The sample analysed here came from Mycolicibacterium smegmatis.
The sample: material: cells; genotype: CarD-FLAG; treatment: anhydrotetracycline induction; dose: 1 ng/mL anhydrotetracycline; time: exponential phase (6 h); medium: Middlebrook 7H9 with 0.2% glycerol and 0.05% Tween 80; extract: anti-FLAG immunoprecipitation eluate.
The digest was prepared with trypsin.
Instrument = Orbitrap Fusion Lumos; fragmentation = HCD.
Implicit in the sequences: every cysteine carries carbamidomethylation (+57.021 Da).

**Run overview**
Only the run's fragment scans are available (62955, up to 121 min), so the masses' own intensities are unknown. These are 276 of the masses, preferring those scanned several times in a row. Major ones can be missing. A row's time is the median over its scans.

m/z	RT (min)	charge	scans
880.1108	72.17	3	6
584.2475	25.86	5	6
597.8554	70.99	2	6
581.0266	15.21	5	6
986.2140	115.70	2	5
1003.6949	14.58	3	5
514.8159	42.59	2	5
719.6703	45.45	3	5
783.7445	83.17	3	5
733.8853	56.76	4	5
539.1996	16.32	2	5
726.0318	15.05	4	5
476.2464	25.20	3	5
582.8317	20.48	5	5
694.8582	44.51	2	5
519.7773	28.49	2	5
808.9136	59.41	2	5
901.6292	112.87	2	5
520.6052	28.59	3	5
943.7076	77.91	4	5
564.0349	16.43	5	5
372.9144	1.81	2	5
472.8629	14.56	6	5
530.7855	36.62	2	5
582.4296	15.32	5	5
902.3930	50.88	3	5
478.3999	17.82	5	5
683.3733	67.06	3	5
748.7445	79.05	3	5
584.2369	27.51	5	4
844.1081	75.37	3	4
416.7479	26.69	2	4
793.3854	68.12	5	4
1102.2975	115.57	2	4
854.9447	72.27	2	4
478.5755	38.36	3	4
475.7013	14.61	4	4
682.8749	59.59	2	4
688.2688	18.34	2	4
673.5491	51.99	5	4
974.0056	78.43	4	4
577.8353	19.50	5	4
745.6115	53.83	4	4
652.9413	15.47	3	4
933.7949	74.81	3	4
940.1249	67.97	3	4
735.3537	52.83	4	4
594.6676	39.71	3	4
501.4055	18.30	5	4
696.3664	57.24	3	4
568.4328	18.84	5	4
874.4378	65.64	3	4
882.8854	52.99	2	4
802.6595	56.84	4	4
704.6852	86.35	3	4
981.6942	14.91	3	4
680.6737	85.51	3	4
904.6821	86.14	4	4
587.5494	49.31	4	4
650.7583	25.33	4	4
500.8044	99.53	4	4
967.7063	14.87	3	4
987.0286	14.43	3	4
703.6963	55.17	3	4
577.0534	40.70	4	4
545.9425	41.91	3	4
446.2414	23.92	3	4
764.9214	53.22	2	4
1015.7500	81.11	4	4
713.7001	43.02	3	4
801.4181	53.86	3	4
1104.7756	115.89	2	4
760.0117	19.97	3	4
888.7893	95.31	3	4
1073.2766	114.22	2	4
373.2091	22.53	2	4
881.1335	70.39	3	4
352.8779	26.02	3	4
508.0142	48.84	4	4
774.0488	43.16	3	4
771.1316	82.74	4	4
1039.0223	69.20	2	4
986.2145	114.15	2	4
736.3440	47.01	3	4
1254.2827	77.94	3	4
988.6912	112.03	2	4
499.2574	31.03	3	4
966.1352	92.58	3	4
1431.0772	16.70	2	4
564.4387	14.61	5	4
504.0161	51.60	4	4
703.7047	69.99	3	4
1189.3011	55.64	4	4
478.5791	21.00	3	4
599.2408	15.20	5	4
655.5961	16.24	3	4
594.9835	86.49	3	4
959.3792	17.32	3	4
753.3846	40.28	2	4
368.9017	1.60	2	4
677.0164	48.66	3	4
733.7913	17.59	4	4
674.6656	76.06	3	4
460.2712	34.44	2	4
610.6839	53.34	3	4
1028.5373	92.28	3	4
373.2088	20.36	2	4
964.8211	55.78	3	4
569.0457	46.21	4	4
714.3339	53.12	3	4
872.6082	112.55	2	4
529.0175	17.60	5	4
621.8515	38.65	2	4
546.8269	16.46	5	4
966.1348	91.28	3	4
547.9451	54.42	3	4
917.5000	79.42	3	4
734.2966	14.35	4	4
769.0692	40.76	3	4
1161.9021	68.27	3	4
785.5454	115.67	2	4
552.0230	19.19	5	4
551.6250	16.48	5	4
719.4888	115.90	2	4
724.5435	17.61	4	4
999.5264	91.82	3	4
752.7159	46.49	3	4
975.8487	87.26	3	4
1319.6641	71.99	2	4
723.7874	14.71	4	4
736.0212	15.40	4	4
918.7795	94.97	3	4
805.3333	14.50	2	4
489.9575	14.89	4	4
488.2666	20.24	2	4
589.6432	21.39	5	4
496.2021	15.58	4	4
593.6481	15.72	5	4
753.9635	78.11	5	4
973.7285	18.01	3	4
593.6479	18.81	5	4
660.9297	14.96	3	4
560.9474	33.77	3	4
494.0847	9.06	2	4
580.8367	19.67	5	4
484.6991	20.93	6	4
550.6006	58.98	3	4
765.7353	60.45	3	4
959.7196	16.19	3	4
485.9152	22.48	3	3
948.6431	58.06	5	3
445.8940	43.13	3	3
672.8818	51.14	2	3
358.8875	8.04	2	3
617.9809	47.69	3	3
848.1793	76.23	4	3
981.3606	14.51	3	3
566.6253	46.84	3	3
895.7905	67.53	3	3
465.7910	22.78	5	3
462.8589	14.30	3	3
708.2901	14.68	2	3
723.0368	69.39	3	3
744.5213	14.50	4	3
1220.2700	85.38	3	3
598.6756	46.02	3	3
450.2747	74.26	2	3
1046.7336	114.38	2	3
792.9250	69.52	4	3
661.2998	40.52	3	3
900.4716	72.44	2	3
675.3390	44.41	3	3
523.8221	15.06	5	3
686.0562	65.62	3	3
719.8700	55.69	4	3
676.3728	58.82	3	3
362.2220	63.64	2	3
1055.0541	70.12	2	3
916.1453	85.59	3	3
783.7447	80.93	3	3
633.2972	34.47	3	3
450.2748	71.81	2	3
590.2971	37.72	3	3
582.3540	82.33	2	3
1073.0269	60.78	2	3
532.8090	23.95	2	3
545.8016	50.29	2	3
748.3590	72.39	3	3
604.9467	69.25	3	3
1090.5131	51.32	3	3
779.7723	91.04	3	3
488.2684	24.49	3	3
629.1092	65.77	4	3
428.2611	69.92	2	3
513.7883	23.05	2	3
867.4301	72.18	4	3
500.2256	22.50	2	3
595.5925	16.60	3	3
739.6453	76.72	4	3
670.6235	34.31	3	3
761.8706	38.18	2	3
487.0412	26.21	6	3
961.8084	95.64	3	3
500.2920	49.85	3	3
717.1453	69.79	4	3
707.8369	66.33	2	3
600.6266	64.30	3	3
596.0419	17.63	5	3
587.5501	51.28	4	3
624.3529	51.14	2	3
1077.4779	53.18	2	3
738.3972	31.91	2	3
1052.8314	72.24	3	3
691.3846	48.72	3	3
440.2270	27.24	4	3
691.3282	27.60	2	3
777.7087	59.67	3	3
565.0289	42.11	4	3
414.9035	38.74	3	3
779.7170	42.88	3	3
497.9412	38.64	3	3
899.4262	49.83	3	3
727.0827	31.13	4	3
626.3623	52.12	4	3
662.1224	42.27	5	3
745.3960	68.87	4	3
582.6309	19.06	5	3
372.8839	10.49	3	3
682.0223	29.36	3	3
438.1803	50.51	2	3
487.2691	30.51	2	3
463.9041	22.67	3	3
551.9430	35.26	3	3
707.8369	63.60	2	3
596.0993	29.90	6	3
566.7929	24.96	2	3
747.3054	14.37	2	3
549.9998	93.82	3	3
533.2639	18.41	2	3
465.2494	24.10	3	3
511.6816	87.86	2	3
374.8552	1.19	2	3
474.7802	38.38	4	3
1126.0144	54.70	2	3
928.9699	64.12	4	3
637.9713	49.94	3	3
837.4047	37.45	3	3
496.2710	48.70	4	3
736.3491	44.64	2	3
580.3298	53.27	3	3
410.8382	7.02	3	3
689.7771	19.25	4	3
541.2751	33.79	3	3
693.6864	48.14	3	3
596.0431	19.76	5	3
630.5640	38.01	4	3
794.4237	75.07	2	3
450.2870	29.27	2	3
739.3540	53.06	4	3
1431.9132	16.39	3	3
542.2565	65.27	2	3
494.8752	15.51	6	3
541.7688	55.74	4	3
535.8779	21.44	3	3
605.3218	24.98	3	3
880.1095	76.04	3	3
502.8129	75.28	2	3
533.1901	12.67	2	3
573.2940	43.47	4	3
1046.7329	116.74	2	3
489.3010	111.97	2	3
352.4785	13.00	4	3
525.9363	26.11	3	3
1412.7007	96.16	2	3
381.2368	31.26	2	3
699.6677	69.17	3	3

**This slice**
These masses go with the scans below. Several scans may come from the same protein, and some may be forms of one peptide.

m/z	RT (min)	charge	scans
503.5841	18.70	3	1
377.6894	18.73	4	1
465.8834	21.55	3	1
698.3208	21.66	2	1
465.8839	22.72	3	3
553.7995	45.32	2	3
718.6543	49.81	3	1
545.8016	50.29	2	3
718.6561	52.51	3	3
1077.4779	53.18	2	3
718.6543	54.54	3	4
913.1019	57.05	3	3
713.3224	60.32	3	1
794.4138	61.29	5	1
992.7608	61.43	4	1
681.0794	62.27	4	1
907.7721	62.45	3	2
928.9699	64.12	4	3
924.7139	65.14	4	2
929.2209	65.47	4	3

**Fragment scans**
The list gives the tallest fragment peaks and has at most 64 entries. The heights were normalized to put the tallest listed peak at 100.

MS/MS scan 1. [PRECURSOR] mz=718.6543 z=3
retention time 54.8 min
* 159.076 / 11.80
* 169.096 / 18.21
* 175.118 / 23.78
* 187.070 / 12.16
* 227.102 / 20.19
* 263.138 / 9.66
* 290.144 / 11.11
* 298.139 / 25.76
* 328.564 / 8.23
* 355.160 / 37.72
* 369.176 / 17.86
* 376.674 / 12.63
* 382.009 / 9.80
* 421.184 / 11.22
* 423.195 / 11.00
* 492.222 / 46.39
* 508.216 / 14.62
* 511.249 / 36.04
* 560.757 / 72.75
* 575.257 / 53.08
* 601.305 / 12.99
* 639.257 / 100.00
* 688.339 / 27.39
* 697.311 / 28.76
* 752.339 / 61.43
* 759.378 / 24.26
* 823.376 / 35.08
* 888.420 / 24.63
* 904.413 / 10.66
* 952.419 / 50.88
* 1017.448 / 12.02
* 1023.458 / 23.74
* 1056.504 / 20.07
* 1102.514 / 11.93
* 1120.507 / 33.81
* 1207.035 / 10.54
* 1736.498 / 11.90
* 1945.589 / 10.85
Assignments:
- 175.12: y1+
- 290.14: y2+
- 421.18: y3+
- 492.22: y4+
- 639.26: y5+
- 752.34: y6+
- 376.67: y6++
- 823.38: y7+
- 952.42: y8+
- 1023.46: y9+
- 1120.51: y10+
- 560.76: y10++
- 187.07: b2+
- 697.31: b7+
- 575.26: y5-CH4SO+
- 688.34: y6-CH4SO+
- 759.38: y7-CH4SO+
- 888.42: y8-CH4SO+
- 1056.50: y10-CH4SO+
- 159.08: a2+
- 169.10: AP internal
- 227.10: PE internal
- 263.14: VY internal
- 298.14: APE internal
- 355.16: PEQ internal
- 369.18: PAEA internal
- 511.25: PEQGV internal
Best match: DAPEQGVYSSPAEAIM[Oxidation]AMDR
Reliability: very likely, 95%
Source protein: DNA-directed RNA polymerase subunit beta' (rpoC, A0QS66)

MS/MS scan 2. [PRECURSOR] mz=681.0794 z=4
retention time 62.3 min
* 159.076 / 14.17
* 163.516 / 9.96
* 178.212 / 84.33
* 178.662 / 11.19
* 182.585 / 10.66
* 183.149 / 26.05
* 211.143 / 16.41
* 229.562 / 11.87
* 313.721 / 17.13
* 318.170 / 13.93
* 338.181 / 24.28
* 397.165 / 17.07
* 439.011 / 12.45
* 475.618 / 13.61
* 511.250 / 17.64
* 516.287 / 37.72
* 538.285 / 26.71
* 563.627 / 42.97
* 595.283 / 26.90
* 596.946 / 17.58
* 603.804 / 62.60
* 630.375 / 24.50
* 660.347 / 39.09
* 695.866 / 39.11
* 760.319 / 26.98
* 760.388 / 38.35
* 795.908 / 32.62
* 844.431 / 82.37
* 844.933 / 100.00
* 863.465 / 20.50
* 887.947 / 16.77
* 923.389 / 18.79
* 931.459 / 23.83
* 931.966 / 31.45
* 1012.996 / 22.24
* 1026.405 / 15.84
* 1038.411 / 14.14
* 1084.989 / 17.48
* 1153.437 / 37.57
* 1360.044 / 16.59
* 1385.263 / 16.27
Assignments:
- 538.29: y10++
- 603.80: y11++
- 660.35: y12++
- 695.87: y13++
- 760.39: y14++
- 795.91: y15++
- 844.43: y16++
- 887.95: y17++
- 931.46: y18++
- 1013.00: y19++
- 159.08: a2+
- 511.25: PEQGV internal
- 844.93: y16++ isotope
- 931.97: y18++ isotope
Best match: DAPEQGVYSSPAEAIMAMDRGALSVR
Reliability: very likely, 90%
Source protein: DNA-directed RNA polymerase subunit beta' (rpoC, A0QS66)

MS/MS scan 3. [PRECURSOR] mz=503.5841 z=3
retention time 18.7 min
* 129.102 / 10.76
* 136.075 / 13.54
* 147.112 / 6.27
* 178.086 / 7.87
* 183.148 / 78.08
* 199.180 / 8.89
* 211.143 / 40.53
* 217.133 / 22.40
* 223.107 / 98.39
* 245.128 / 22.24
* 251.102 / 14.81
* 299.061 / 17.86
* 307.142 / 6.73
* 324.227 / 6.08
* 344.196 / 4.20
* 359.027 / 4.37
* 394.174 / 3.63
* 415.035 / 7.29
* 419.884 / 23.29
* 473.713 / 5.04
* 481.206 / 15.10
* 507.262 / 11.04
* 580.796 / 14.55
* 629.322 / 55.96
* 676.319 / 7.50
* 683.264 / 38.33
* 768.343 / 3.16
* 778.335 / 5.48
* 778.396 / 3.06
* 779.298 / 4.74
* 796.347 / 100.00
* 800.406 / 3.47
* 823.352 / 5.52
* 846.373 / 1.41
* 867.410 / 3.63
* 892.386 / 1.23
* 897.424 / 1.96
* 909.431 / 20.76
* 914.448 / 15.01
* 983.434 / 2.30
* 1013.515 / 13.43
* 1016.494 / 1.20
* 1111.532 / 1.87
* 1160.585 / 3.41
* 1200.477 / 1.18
Assignments:
- 147.11: y1+
- 800.41: y6+
- 914.45: y7+
- 1013.52: y8+
- 507.26: y8++
- 1160.59: y9+
- 580.80: y9++
- 629.32: y10++
- 419.88: y10+++
- 251.10: b2+
- 129.10: y1-H2O+
- 897.42: y7-NH3+
- 223.11: a2+
- 344.20: PFV internal
- 136.08: immonium Y
Best match: SYPFVNEQMHKK as its M+1 isotope
Reliability: near certain, 99%
Source protein: DNA-directed RNA polymerase subunit beta' (rpoC, A0QS66)

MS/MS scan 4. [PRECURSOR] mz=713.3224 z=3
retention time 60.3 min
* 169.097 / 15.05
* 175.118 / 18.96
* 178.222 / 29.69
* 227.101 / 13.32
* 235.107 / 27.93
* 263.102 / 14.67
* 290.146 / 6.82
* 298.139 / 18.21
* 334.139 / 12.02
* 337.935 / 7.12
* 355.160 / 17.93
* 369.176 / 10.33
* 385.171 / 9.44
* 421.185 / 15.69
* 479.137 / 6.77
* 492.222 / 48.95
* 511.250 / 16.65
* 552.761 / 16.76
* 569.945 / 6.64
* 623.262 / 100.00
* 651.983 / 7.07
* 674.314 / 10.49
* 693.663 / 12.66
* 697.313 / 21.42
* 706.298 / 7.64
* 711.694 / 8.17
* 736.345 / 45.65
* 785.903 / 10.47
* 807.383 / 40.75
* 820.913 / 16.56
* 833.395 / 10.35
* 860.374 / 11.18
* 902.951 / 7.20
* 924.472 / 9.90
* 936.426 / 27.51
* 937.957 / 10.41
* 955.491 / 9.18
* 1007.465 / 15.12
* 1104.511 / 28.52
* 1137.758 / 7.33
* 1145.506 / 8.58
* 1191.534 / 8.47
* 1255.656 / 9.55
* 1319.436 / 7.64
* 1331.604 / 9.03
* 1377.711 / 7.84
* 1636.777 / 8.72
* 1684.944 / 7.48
Relative to scan 1, this peptide measures about 16.00 Da lighter. The peaks in common include scan 1's b7+, y1+, y2+, y3+ and y4+. Shifted by that mass: that scan's y5+ to 623.26, y6+ to 736.35, y7+ to 807.38, y8+ to 936.43, y9+ to 1007.47.
Assignments:
- 175.12: y1+
- 290.15: y2+
- 421.19: y3+
- 492.22: y4+
- 623.26: y5+
- 736.35: y6+
- 807.38: y7+
- 936.43: y8+
- 1007.47: y9+
- 1104.51: y10+
- 552.76: y10++
- 1191.53: y11+
- 697.31: b7+
- 860.37: b8+
- 169.10: AP internal
- 227.10: PE internal
- 298.14: APE internal
- 355.16: PEQ internal
- 369.18: PAEA internal
- 385.17: SPAE internal
- 511.25: PEQGV internal
- 674.31: PEQGVY internal
Best match: DAPEQGVYSSPAEAIMAMDR
Reliability: near certain, 99%
Source protein: DNA-directed RNA polymerase subunit beta' (rpoC, A0QS66)

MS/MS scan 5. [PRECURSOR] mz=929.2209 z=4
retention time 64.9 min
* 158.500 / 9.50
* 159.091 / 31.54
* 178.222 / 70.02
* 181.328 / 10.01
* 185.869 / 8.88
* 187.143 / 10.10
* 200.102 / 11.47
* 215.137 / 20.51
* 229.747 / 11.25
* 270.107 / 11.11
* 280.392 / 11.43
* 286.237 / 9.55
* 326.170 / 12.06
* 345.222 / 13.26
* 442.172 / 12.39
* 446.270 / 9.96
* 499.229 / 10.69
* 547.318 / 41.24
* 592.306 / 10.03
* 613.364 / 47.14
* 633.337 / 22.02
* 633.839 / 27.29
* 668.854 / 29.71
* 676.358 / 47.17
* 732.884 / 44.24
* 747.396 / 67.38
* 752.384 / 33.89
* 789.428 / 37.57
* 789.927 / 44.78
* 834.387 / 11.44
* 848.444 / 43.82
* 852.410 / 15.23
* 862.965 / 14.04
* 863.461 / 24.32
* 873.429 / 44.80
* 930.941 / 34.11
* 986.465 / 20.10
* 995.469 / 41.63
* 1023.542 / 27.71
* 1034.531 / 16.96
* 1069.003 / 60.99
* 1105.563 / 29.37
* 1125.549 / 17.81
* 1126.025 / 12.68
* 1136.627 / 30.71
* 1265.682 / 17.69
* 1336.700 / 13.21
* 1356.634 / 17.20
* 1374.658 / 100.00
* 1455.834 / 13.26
Assignments:
- 345.22: y3+
- 446.27: y4+
- 547.32: y5+
- 676.36: y6+
- 747.40: y7+
- 848.44: y8+
- 1034.53: y9+
- 1105.56: y10+
- 1374.66: y13+
- 873.43: y16++
- 930.94: y17++
- 995.47: y18++
- 1069.00: y19++
- 1125.55: y20++
- 215.14: b2+
- 613.36: b5+
- 1023.54: b9+
- 1136.63: b10+
- 1265.68: b11+
- 633.34: b11++
- 1336.70: b12+
- 668.85: b12++
- 732.88: b13++
- 789.43: b14++
- 862.97: b15++
- 1356.63: y13-H2O+
- 986.47: y18-H2O++
- 326.17: b3-H2O+
- 187.14: a2+
- 200.10: AQ internal
- 270.11: PGD internal
- 159.09: immonium W
- 633.84: b11++ isotope
- 789.93: b14++ isotope
- 863.46: b15++ isotope
Best match: LTELRPPTDLEAQLFEN[Deamidated]GWKPGDAWTAETTLGR
Reliability: near certain, 98%
Source protein: DNA-directed RNA polymerase subunit beta' (rpoC, A0QS66)

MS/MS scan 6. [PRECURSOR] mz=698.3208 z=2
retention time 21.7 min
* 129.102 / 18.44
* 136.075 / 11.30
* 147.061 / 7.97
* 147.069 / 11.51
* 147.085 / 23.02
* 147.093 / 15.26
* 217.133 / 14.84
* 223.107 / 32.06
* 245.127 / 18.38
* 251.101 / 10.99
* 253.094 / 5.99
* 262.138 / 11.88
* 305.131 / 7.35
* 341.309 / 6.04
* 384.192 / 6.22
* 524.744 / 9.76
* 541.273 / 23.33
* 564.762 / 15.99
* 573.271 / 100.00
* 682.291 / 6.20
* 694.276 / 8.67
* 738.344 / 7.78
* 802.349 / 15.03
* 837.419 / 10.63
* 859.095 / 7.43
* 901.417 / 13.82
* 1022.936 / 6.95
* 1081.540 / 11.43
Assignments:
- 802.35: y6+
- 901.42: y7+
- 524.74: y8++
- 573.27: y9++
- 251.10: b2+
- 129.10: y1-H2O+
- 837.42: y7-CH4SO+
- 1081.54: y9-CH4SO+
- 541.27: y9-CH4SO++
- 564.76: y9-NH3++
- 223.11: a2+
- 217.13: PF-CO internal
- 245.13: PF internal
- 136.08: immonium Y
Best match: SYPFVNEQM[Oxidation]HK
Reliability: very likely, 90%
Source protein: DNA-directed RNA polymerase subunit beta' (rpoC, A0QS66)

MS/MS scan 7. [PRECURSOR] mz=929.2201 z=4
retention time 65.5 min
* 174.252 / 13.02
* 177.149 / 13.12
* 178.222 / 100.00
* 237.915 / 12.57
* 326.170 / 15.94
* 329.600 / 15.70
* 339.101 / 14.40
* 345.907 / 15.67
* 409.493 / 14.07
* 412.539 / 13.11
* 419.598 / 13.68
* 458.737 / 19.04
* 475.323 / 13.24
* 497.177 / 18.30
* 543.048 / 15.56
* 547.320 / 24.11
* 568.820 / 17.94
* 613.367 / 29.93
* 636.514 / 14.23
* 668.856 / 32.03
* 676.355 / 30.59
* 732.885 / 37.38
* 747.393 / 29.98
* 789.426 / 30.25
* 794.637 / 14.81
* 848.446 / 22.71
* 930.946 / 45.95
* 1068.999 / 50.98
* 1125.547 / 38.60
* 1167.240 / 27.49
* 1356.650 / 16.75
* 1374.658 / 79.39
Same precursor as scan 5. The peaks in common include that scan's y5+, y6+, y7+, y8+, y13+, y17++, y19++ and y20++.
Assignments:
- 547.32: y5+
- 676.36: y6+
- 747.39: y7+
- 848.45: y8+
- 1374.66: y13+
- 930.95: y17++
- 1069.00: y19++
- 1125.55: y20++
- 1167.24: y31+++
- 613.37: b5+
- 568.82: b10++
- 668.86: b12++
- 732.89: b13++
- 789.43: b14++
- 1356.65: y13-H2O+
- 326.17: b3-H2O+
Best match: LTELRPPTDLEAQLFEN[Deamidated]GWKPGDAWTAETTLGR
Reliability: very likely, 85%
Source protein: DNA-directed RNA polymerase subunit beta' (rpoC, A0QS66)

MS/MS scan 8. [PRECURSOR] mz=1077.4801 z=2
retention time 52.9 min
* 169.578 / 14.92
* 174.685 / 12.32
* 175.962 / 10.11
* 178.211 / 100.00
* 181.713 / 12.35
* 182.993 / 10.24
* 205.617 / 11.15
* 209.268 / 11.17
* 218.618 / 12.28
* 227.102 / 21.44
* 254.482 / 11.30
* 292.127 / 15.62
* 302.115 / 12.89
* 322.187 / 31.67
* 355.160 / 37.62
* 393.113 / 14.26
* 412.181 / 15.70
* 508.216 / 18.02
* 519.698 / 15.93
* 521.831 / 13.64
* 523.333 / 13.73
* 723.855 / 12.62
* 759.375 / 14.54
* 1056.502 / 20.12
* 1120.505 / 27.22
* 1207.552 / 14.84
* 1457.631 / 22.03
Compared with scan 4, this peptide measures about 16.00 Da heavier. Shifted by that mass: that scan's y4+ to 508.22, y10+ to 1120.51, y11+ to 1207.55.
Assignments:
- 508.22: y4+
- 1120.51: y10+
- 1207.55: y11+
- 1457.63: y13+
Best match: DAPEQGVYSSPAEAIMAM[Oxidation]DR
Reliability: toss-up, 55%
Source protein: DNA-directed RNA polymerase subunit beta' (rpoC, A0QS66), if the peptide is right

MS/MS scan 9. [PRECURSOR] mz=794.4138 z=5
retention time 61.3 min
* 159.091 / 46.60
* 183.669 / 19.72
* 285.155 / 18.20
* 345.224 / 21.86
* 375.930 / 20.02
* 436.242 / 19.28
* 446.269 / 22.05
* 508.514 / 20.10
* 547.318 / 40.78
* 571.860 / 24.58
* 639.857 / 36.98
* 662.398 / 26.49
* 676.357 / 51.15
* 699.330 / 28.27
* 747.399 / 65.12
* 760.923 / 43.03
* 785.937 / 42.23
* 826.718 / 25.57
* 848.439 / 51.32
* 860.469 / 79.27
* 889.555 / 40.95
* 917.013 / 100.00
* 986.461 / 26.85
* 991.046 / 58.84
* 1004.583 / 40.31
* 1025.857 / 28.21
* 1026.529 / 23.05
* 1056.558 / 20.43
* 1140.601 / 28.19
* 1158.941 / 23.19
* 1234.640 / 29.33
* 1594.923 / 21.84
Relative to scan 5, the neutral mass is about 254.18 Da heavier. The peaks in common include that scan's y3+, y4+, y5+, y6+, y7+ and y8+.
Assignments:
- 345.22: y3+
- 446.27: y4+
- 547.32: y5+
- 676.36: y6+
- 747.40: y7+
- 848.44: y8+
- 639.86: b11++
- 760.92: b13++
- 860.47: b15++
- 917.01: b16++
- 1140.60: b20++
- 986.46: y18-NH3++
- 159.09: immonium W
Best match: VRLTELRPPTDLEAQLFENGWKPGDAWTAETTLGR
Reliability: very likely, 90%
Source protein: DNA-directed RNA polymerase subunit beta' (rpoC, A0QS66)

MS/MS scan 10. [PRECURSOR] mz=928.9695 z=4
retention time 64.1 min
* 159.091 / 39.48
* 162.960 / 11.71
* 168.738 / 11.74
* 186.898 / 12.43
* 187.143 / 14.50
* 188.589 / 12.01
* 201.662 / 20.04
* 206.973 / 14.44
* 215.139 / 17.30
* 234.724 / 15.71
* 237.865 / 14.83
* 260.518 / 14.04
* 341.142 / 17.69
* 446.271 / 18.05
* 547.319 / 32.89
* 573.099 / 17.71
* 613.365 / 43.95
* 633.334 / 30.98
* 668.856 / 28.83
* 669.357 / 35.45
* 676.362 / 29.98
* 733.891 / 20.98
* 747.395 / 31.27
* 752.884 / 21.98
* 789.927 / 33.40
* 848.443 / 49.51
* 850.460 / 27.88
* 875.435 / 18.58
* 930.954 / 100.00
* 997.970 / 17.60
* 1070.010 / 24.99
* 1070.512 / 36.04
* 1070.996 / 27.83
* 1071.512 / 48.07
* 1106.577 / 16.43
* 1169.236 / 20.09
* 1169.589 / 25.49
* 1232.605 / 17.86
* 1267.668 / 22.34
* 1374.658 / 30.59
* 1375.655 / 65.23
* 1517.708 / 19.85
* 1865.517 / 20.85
Against scan 7, the neutral mass is about 1.00 Da lighter. The peaks in common include that scan's b5+, b12++, y5+, y6+, y7+, y8+ and y13+.
Assignments:
- 446.27: y4+
- 547.32: y5+
- 676.36: y6+
- 747.40: y7+
- 848.44: y8+
- 1374.66: y13+
- 875.44: y31++++
- 215.14: b2+
- 613.37: b5+
- 633.33: b11++
- 668.86: b12++
- 187.14: a2+
- 341.14: PGDA internal
- 159.09: immonium W
- 669.36: b12++ isotope
Best match: LTELRPPTDLEAQLFENGWKPGDAWTAETTLGR
Reliability: very likely, 90%
Source protein: DNA-directed RNA polymerase subunit beta' (rpoC, A0QS66)

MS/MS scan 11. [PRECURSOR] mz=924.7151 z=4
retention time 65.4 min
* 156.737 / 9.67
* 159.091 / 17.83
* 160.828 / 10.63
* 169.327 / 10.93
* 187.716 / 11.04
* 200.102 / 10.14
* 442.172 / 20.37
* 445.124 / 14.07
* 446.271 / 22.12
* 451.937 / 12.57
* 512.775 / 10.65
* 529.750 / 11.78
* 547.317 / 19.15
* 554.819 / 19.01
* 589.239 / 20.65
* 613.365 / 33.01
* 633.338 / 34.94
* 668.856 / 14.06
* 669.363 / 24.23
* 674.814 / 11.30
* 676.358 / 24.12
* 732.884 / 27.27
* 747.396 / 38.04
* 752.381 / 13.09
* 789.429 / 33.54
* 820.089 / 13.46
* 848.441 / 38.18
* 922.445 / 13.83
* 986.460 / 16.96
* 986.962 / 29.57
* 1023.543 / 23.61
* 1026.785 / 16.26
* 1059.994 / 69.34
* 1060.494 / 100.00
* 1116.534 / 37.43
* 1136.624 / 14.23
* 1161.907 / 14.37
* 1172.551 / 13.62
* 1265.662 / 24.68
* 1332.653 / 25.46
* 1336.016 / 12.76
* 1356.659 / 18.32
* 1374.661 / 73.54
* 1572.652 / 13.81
Assignments:
- 446.27: y4+
- 547.32: y5+
- 676.36: y6+
- 747.40: y7+
- 848.44: y8+
- 1374.66: y13+
- 986.46: y18++
- 1059.99: y19++
- 1116.53: y20++
- 613.37: b5+
- 1023.54: b9+
- 1136.62: b10+
- 1265.66: b11+
- 633.34: b11++
- 668.86: b12++
- 732.88: b13++
- 789.43: b14++
- 1356.66: y13-H2O+
- 200.10: AQ internal
- 159.09: immonium W
- 986.96: y18++ isotope
- 1060.49: y19++ isotope
Best match: LTELRPPTDLEAQLFEN[Ammonia-loss]GWKPGDAWTAETTLGR
Reliability: long shot, 35%
Source protein: DNA-directed RNA polymerase subunit beta' (rpoC, A0QS66), if the peptide is right

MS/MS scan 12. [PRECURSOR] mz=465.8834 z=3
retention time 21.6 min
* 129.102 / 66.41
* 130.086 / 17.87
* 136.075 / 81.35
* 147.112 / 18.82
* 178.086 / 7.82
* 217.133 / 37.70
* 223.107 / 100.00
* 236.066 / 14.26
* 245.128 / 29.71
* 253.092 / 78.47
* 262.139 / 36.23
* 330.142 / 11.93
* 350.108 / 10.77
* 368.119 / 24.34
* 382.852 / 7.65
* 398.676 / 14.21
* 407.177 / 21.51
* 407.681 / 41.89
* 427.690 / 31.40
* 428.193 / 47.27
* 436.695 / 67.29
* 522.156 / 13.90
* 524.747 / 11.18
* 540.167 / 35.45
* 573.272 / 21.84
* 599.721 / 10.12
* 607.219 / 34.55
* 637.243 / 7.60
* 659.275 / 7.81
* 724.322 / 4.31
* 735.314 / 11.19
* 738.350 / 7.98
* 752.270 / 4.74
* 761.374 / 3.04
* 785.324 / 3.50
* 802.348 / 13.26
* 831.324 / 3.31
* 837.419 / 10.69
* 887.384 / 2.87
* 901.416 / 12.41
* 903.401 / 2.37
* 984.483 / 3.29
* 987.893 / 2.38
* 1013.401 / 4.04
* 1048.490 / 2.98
The same neutral mass as scan 6, at another charge and at about the same time. The peaks in common include that scan's y6+, y7+, y8++ and y9++.
Assignments:
- 147.11: y1+
- 802.35: y6+
- 901.42: y7+
- 1048.49: y8+
- 524.75: y8++
- 573.27: y9++
- 129.10: y1-H2O+
- 130.09: y1-NH3+
- 738.35: y6-CH4SO+
- 785.32: y6-NH3+
- 837.42: y7-CH4SO+
- 984.48: y8-CH4SO+
- 330.14: b3-H2O+
- 223.11: a2+
- 136.08: immonium Y
Best match: SYPFVNEQM[Oxidation]HK
Reliability: near certain, 99%
Source protein: DNA-directed RNA polymerase subunit beta' (rpoC, A0QS66)

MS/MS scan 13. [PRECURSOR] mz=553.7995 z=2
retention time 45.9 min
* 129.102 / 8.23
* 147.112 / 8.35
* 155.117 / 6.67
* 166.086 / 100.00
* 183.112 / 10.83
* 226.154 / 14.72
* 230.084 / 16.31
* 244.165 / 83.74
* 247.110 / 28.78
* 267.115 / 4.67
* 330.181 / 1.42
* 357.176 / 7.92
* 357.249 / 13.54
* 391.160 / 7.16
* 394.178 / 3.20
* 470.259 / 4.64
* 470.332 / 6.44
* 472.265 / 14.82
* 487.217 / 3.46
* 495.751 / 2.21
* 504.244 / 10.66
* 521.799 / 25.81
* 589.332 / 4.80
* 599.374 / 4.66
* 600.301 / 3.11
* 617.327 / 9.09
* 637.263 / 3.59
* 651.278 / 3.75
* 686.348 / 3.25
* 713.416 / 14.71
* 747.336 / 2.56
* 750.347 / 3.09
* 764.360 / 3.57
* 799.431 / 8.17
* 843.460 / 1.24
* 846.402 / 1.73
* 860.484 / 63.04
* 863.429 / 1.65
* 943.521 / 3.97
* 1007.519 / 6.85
Assignments:
- 147.11: y1+
- 244.17: y2+
- 357.25: y3+
- 470.33: y4+
- 599.37: y5+
- 713.42: y6+
- 860.48: y7+
- 1007.52: y8+
- 247.11: b2+
- 394.18: b3+
- 637.26: b5+
- 750.35: b6+
- 863.43: b7+
- 129.10: y1-H2O+
- 226.15: y2-H2O+
- 843.46: y7-NH3+
- 943.52: y8-CH4SO+
- 495.75: y8-NH3++
- 183.11: b2-CH4SO+
- 330.18: b3-CH4SO+
- 686.35: b6-CH4SO+
- 799.43: b7-CH4SO+
- 846.40: b7-NH3+
- 521.80: prec-CH4SO++
- 357.18: NEL internal
- 391.16: FNE internal
- 470.26: NELL internal
- 504.24: FNEL internal
Best match: VM[Oxidation]FNELLPK
Reliability: near certain, 99%
Source protein: DNA-directed RNA polymerase subunit beta' (rpoC, A0QS66)

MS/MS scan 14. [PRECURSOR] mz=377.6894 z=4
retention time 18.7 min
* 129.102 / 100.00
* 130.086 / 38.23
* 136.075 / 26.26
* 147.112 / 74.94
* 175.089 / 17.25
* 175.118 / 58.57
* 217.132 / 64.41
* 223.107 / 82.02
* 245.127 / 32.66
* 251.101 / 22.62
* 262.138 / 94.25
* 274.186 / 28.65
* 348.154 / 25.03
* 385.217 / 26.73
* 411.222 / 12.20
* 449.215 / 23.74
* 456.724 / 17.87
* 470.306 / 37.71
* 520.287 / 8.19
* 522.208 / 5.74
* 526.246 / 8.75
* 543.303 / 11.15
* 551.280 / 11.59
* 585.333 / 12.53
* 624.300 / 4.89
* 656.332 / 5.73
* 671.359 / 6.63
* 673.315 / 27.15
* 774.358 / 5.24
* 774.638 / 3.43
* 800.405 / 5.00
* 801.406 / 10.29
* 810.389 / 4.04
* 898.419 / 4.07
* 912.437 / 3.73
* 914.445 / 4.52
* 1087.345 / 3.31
Assignments:
- 147.11: y1+
- 543.30: y4+
- 671.36: y5+
- 800.41: y6+
- 914.45: y7+
- 251.10: b2+
- 348.15: b3+
- 129.10: y1-H2O+
- 130.09: y1-NH3+
- 449.22: y7-NH3++
- 223.11: a2+
- 136.08: immonium Y
Best match: SYPFVNEQMHKK
Reliability: near certain, 99%
Source protein: DNA-directed RNA polymerase subunit beta' (rpoC, A0QS66)

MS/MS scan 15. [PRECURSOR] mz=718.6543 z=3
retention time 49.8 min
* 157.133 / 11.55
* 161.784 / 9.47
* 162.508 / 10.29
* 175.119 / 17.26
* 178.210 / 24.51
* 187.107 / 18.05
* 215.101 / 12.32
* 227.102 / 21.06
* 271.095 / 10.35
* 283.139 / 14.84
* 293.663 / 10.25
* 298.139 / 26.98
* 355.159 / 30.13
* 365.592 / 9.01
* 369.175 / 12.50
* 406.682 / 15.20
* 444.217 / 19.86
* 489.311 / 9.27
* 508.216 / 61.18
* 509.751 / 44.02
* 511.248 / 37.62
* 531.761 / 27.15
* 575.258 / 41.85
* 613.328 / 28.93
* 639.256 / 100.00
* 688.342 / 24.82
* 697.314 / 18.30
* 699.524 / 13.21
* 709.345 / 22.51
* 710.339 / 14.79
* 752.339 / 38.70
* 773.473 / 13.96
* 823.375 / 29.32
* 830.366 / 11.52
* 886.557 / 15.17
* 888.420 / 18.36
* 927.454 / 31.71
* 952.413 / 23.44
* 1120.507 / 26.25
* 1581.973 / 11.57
Same precursor as scan 1, but 5 min earlier. A modification may sit on another residue here, which would move the fragments between the two sites. Recurring here: that scan's b7+, y1+, y5+, y6+, y7+, y8+ and y10+.
Assignments:
- 175.12: y1+
- 508.22: y4+
- 639.26: y5+
- 752.34: y6+
- 823.38: y7+
- 952.41: y8+
- 1120.51: y10+
- 697.31: b7+
- 444.22: y4-CH4SO+
- 575.26: y5-CH4SO+
- 688.34: y6-CH4SO+
- 888.42: y8-CH4SO+
- 298.14: APE internal
- 355.16: PEQ internal
- 369.18: PAEA internal
- 511.25: PEQGV internal
Best match: DAPEQGVYSSPAEAIMAM[Oxidation]DR
Reliability: very likely, 90%
Source protein: DNA-directed RNA polymerase subunit beta' (rpoC, A0QS66)

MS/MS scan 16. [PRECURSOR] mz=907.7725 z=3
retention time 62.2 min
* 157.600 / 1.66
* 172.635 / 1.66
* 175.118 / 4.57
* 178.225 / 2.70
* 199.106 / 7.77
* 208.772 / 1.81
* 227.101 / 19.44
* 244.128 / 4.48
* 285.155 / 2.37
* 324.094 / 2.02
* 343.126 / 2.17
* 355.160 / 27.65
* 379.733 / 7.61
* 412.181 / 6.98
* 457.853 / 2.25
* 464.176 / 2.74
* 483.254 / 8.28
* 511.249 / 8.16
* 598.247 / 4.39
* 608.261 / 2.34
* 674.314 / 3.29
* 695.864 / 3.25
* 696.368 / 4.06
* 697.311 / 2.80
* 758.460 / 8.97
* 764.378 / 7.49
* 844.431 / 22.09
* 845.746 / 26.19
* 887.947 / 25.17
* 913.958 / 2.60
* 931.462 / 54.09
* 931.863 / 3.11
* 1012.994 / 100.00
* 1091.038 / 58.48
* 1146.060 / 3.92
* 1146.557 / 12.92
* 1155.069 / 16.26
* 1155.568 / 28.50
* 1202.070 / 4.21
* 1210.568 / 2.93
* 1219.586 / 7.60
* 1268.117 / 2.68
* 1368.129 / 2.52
Same neutral mass as scan 2, in a different charge state and at about the same time. The peaks in common include that scan's y13++, y16++, y17++, y18++ and y19++.
Assignments:
- 175.12: y1+
- 758.46: y7+
- 379.73: y7++
- 695.86: y13++
- 844.43: y16++
- 887.95: y17++
- 931.46: y18++
- 1012.99: y19++
- 1091.04: y21++
- 1155.07: y22++
- 1219.59: y23++
- 1268.12: y24++
- 845.75: y24+++
- 598.25: b6+
- 697.31: b7+
- 1146.06: y22-H2O++
- 1146.56: y22-NH3++
- 199.11: PE-CO internal
- 227.10: PE internal
- 285.16: QGV internal
- 355.16: PEQ internal
- 412.18: PEQG internal
- 511.25: PEQGV internal
- 674.31: PEQGVY internal
- 696.37: y13++ isotope
- 1155.57: y22++ isotope
Best match: DAPEQGVYSSPAEAIMAMDRGALSVR
Reliability: very likely, 90%
Source protein: DNA-directed RNA polymerase subunit beta' (rpoC, A0QS66)

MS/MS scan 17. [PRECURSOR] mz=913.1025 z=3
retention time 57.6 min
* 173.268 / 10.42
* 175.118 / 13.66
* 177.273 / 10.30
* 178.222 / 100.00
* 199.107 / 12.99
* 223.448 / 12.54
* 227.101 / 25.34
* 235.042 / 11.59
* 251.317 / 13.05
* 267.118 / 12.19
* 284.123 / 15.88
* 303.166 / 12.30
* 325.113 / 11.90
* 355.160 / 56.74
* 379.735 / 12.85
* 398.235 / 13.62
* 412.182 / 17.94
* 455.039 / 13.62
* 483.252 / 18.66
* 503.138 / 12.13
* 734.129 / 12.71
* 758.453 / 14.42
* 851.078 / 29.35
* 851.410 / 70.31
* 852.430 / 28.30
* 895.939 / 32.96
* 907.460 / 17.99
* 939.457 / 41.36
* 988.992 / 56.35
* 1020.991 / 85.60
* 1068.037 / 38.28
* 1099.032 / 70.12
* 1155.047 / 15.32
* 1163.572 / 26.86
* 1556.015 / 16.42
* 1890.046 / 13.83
Relative to scan 16, the neutral mass is about 15.99 Da heavier. Shared peaks include scan 16's y1+, y7+ and y7++. Shifted by that mass, divided by the ion's charge: scan 16's y16++ to 852.43, y17++ to 895.94, y18++ to 939.46, y19++ to 1020.99, y21++ to 1099.03.
Assignments:
- 175.12: y1+
- 758.45: y7+
- 379.74: y7++
- 852.43: y16++
- 895.94: y17++
- 939.46: y18++
- 1020.99: y19++
- 1099.03: y21++
- 851.08: y24+++
- 284.12: b3+
- 907.46: y18-CH4SO++
- 988.99: y19-CH4SO++
- 355.16: PEQ internal
- 412.18: PEQG internal
- 851.41: y24+++ isotope
Best match: DAPEQGVYSSPAEAIM[Oxidation]AMDRGALSVR
Reliability: toss-up, 55%
Next best: DAPEQGVYSSPAEAIMAM[Oxidation]DRGALSVR (long shot, 35%)
The peaks do not settle the modification site.
Source protein: DNA-directed RNA polymerase subunit beta' (rpoC, A0QS66)

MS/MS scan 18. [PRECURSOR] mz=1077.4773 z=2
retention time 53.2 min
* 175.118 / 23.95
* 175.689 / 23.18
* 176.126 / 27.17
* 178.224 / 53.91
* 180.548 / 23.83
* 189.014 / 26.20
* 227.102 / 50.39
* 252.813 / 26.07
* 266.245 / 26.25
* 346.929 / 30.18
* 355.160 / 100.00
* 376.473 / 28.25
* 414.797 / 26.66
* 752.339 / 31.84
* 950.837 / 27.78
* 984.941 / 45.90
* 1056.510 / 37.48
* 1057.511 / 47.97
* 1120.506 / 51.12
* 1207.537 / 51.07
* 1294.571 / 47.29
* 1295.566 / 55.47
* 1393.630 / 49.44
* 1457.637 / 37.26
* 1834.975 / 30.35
The same neutral mass as scan 1, at another charge, but 2 min earlier. Shared peaks include that scan's y1+, y6+ and y10+.
Assignments:
- 175.12: y1+
- 752.34: y6+
- 1120.51: y10+
- 1207.54: y11+
- 1294.57: y12+
- 1457.64: y13+
- 1056.51: y10-CH4SO+
- 1393.63: y13-CH4SO+
- 355.16: PEQ internal
- 1057.51: y10-CH4SO+ isotope
- 1295.57: y12+ isotope
Best match: DAPEQGVYSSPAEAIM[Oxidation]AMDR
Reliability: toss-up, 55%
Next best: DAPEQGVYSSPAEAIMAM[Oxidation]DR (long shot, 30%)
The peaks do not settle the modification site.
Source protein: DNA-directed RNA polymerase subunit beta' (rpoC, A0QS66)

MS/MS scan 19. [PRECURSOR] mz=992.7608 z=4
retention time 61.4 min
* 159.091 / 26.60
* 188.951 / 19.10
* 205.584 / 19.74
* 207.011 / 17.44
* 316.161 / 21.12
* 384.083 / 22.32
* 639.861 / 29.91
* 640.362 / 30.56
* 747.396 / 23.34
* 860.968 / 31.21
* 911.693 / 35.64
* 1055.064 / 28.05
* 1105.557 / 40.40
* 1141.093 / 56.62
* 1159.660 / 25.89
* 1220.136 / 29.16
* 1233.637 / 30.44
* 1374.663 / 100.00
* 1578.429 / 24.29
Compared with scan 5, the neutral mass is about 254.16 Da heavier. Shared peaks include scan 5's y7+, y10+ and y13+.
Assignments:
- 747.40: y7+
- 1105.56: y10+
- 1374.66: y13+
- 639.86: b11++
- 1055.06: b18++
- 1233.64: b21++
- 159.09: immonium W
- 640.36: b11++ isotope
Best match: VRLTELRPPTDLEAQLFENGWKPGDAWTAETTLGR
Reliability: toss-up, 60%
Source protein: DNA-directed RNA polymerase subunit beta' (rpoC, A0QS66), if the peptide is right

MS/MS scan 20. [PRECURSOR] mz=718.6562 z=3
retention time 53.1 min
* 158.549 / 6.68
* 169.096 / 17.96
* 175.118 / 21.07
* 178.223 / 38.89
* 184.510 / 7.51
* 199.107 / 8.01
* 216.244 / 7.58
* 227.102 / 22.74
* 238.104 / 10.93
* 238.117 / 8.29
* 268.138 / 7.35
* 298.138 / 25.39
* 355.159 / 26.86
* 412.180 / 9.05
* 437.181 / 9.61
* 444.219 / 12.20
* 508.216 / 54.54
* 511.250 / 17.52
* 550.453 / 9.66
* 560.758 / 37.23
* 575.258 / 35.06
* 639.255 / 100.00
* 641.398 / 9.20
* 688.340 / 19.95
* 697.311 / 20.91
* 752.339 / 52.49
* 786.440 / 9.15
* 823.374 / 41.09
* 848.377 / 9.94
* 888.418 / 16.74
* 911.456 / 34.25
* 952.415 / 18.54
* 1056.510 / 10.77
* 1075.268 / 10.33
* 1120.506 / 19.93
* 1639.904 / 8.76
The same precursor as scan 1, but 2 min earlier. A modification may sit on another residue here, which would move the fragments between the two sites. The peaks in common include scan 1's b7+, y1+, y5+, y6+, y7+, y8+, y10+ and y10++.
Assignments:
- 175.12: y1+
- 437.18: y3+
- 508.22: y4+
- 639.26: y5+
- 752.34: y6+
- 823.37: y7+
- 952.42: y8+
- 1120.51: y10+
- 560.76: y10++
- 697.31: b7+
- 444.22: y4-CH4SO+
- 575.26: y5-CH4SO+
- 688.34: y6-CH4SO+
- 888.42: y8-CH4SO+
- 1056.51: y10-CH4SO+
- 169.10: AP internal
- 199.11: PE-CO internal
- 227.10: PE internal
- 298.14: APE internal
- 355.16: PEQ internal
- 412.18: PEQG internal
- 511.25: PEQGV internal
Best match: DAPEQGVYSSPAEAIMAM[Oxidation]DR
Reliability: very likely, 90%
Source protein: DNA-directed RNA polymerase subunit beta' (rpoC, A0QS66)

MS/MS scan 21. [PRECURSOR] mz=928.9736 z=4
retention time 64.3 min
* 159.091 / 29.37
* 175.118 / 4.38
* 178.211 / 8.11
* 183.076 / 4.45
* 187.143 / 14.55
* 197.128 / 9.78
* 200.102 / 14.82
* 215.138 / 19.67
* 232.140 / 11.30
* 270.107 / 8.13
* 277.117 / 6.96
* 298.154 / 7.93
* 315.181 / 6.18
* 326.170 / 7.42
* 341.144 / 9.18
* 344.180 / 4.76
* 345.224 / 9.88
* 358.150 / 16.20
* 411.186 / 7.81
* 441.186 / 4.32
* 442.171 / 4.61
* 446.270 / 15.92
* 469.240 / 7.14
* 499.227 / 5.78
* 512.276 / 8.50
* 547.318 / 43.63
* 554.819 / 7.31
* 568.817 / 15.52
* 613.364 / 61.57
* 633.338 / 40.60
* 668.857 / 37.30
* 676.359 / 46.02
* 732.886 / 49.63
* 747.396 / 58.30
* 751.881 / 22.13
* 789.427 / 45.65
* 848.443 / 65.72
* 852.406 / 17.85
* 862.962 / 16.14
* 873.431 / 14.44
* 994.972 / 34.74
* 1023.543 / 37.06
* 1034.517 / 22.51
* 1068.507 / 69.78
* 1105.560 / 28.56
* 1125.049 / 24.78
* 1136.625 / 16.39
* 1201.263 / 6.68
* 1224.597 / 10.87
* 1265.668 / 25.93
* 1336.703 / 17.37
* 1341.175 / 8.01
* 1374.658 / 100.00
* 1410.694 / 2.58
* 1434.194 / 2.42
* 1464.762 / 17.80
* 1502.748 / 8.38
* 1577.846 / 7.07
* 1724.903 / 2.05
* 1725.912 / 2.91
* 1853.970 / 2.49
Same precursor as scan 10 and at about the same time. Recurring here: scan 10's b11++, b12++, y4+, y5+, y6+, y7+, y8+ and y13+.
Assignments:
- 175.12: y1+
- 232.14: y2+
- 345.22: y3+
- 446.27: y4+
- 547.32: y5+
- 676.36: y6+
- 747.40: y7+
- 848.44: y8+
- 1034.52: y9+
- 1105.56: y10+
- 1374.66: y13+
- 1502.75: y14+
- 751.88: y14++
- 873.43: y16++
- 994.97: y18++
- 1068.51: y19++
- 1125.05: y20++
- 1224.60: y22++
- 215.14: b2+
- 344.18: b3+
- 613.36: b5+
- 1023.54: b9+
- 512.28: b9++
- 1136.63: b10+
- 568.82: b10++
- 1265.67: b11+
- 633.34: b11++
- 1336.70: b12+
- 668.86: b12++
- 1464.76: b13+
- 732.89: b13++
- 1577.85: b14+
- 789.43: b14++
- 1724.90: b15+
- 862.96: b15++
- 1853.97: b16+
- 197.13: b2-H2O+
- 326.17: b3-H2O+
- 187.14: a2+
- 200.10: AQ internal
- 270.11: PGD internal
- 277.12: FE internal
- 315.18: WK internal
- 341.14: PGDA internal
- 358.15: NGW internal
- 411.19: PPTD internal
- 159.09: immonium W
- 1725.91: b15+ isotope
Best match: LTELRPPTDLEAQLFENGWKPGDAWTAETTLGR
Reliability: near certain, 99%
Source protein: DNA-directed RNA polymerase subunit beta' (rpoC, A0QS66)

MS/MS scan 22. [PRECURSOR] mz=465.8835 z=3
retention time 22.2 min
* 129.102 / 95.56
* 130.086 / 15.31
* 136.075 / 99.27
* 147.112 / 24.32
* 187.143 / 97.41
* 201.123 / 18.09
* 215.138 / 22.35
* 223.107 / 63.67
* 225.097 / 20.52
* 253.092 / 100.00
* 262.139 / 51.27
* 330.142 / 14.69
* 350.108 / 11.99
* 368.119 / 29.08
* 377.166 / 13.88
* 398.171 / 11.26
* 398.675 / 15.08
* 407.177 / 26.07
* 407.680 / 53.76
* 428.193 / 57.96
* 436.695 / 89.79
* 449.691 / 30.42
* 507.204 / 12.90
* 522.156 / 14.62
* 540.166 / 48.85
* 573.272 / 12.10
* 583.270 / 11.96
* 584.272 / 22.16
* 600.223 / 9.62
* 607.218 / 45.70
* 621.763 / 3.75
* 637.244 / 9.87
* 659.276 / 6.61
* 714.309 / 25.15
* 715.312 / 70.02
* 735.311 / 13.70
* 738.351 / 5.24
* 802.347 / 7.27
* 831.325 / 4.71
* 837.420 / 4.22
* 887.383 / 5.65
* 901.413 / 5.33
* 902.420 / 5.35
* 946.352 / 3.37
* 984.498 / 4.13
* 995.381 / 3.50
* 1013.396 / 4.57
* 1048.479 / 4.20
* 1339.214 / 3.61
The same precursor as scan 12. The peaks in common include that scan's y1+, y6+, y7+, y8+ and y9++.
Assignments:
- 147.11: y1+
- 802.35: y6+
- 901.41: y7+
- 1048.48: y8+
- 573.27: y9++
- 129.10: y1-H2O+
- 130.09: y1-NH3+
- 738.35: y6-CH4SO+
- 837.42: y7-CH4SO+
- 330.14: b3-H2O+
- 223.11: a2+
- 136.08: immonium Y
- 902.42: y7+ isotope
Best match: SYPFVNEQM[Oxidation]HK
Reliability: near certain, 99%
Source protein: DNA-directed RNA polymerase subunit beta' (rpoC, A0QS66)

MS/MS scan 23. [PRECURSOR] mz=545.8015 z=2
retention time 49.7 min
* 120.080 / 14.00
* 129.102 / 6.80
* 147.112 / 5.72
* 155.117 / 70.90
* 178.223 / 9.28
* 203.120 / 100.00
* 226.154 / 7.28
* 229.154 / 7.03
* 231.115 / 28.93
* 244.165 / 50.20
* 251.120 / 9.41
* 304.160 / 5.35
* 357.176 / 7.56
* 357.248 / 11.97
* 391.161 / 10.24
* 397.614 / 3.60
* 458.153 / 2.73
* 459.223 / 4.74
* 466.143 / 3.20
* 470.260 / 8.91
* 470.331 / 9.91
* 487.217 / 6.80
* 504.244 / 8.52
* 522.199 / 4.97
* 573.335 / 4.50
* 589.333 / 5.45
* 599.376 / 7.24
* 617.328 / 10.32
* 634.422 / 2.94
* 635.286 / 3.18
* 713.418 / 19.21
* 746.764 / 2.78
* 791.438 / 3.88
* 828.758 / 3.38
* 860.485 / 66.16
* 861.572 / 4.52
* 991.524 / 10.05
Compared with scan 13, this peptide measures about 16.00 Da lighter. The peaks in common include that scan's y1+, y2+, y3+, y4+, y5+, y6+ and y7+. Moved by the same mass: scan 13's b2+ to 231.12, y8+ to 991.52.
Assignments:
- 147.11: y1+
- 244.17: y2+
- 357.25: y3+
- 470.33: y4+
- 599.38: y5+
- 713.42: y6+
- 860.49: y7+
- 991.52: y8+
- 231.12: b2+
- 129.10: y1-H2O+
- 226.15: y2-H2O+
- 203.12: a2+
- 357.18: NEL internal
- 391.16: FNE internal
- 470.26: NELL internal
- 504.24: FNEL internal
- 522.20: MFNE internal
- 120.08: immonium F
Best match: VMFNELLPK
Reliability: near certain, 99%
Source protein: DNA-directed RNA polymerase subunit beta' (rpoC, A0QS66)

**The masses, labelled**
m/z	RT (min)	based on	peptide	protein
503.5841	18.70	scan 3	SYPFVNEQMHKK as its M+1 isotope	rpoC
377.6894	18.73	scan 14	SYPFVNEQMHKK	rpoC
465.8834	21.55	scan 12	SYPFVNEQM[Oxidation]HK	rpoC
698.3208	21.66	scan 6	SYPFVNEQM[Oxidation]HK	rpoC
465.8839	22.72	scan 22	SYPFVNEQM[Oxidation]HK	rpoC
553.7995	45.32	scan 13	VM[Oxidation]FNELLPK	rpoC
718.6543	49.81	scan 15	DAPEQGVYSSPAEAIMAM[Oxidation]DR	rpoC
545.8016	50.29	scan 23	VMFNELLPK	rpoC
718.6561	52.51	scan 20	DAPEQGVYSSPAEAIMAM[Oxidation]DR	rpoC
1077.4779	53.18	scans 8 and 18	DAPEQGVYSSPAEAIM[Oxidation]AMDR (site uncertain)	rpoC
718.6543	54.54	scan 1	DAPEQGVYSSPAEAIM[Oxidation]AMDR	rpoC
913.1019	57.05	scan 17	DAPEQGVYSSPAEAIM[Oxidation]AMDRGALSVR (site uncertain)	rpoC
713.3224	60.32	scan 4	DAPEQGVYSSPAEAIMAMDR	rpoC
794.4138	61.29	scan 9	VRLTELRPPTDLEAQLFENGWKPGDAWTAETTLGR	rpoC
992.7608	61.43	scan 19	VRLTELRPPTDLEAQLFENGWKPGDAWTAETTLGR (uncertain)	rpoC, if the peptide is right
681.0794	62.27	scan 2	DAPEQGVYSSPAEAIMAMDRGALSVR	rpoC
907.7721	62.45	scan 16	DAPEQGVYSSPAEAIMAMDRGALSVR	rpoC
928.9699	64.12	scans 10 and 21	LTELRPPTDLEAQLFENGWKPGDAWTAETTLGR	rpoC
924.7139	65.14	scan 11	LTELRPPTDLEAQLFEN[Ammonia-loss]GWKPGDAWTAETTLGR (only a guess)	rpoC, if the peptide is right
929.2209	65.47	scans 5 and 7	LTELRPPTDLEAQLFEN[Deamidated]GWKPGDAWTAETTLGR	rpoC

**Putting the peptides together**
- Scans 1, 2, 3, 4, 5, 6, 7, 9, 10, 12, 13, 14, 15, 16, 17, 18, 20, 21, 22 and 23: 7 peptides of DNA-directed RNA polymerase subunit beta' (rpoC, A0QS66). These scans cover residues 605-630 and 635-690 of its 1317 residues. Scans 8, 11 and 19 may belong here too.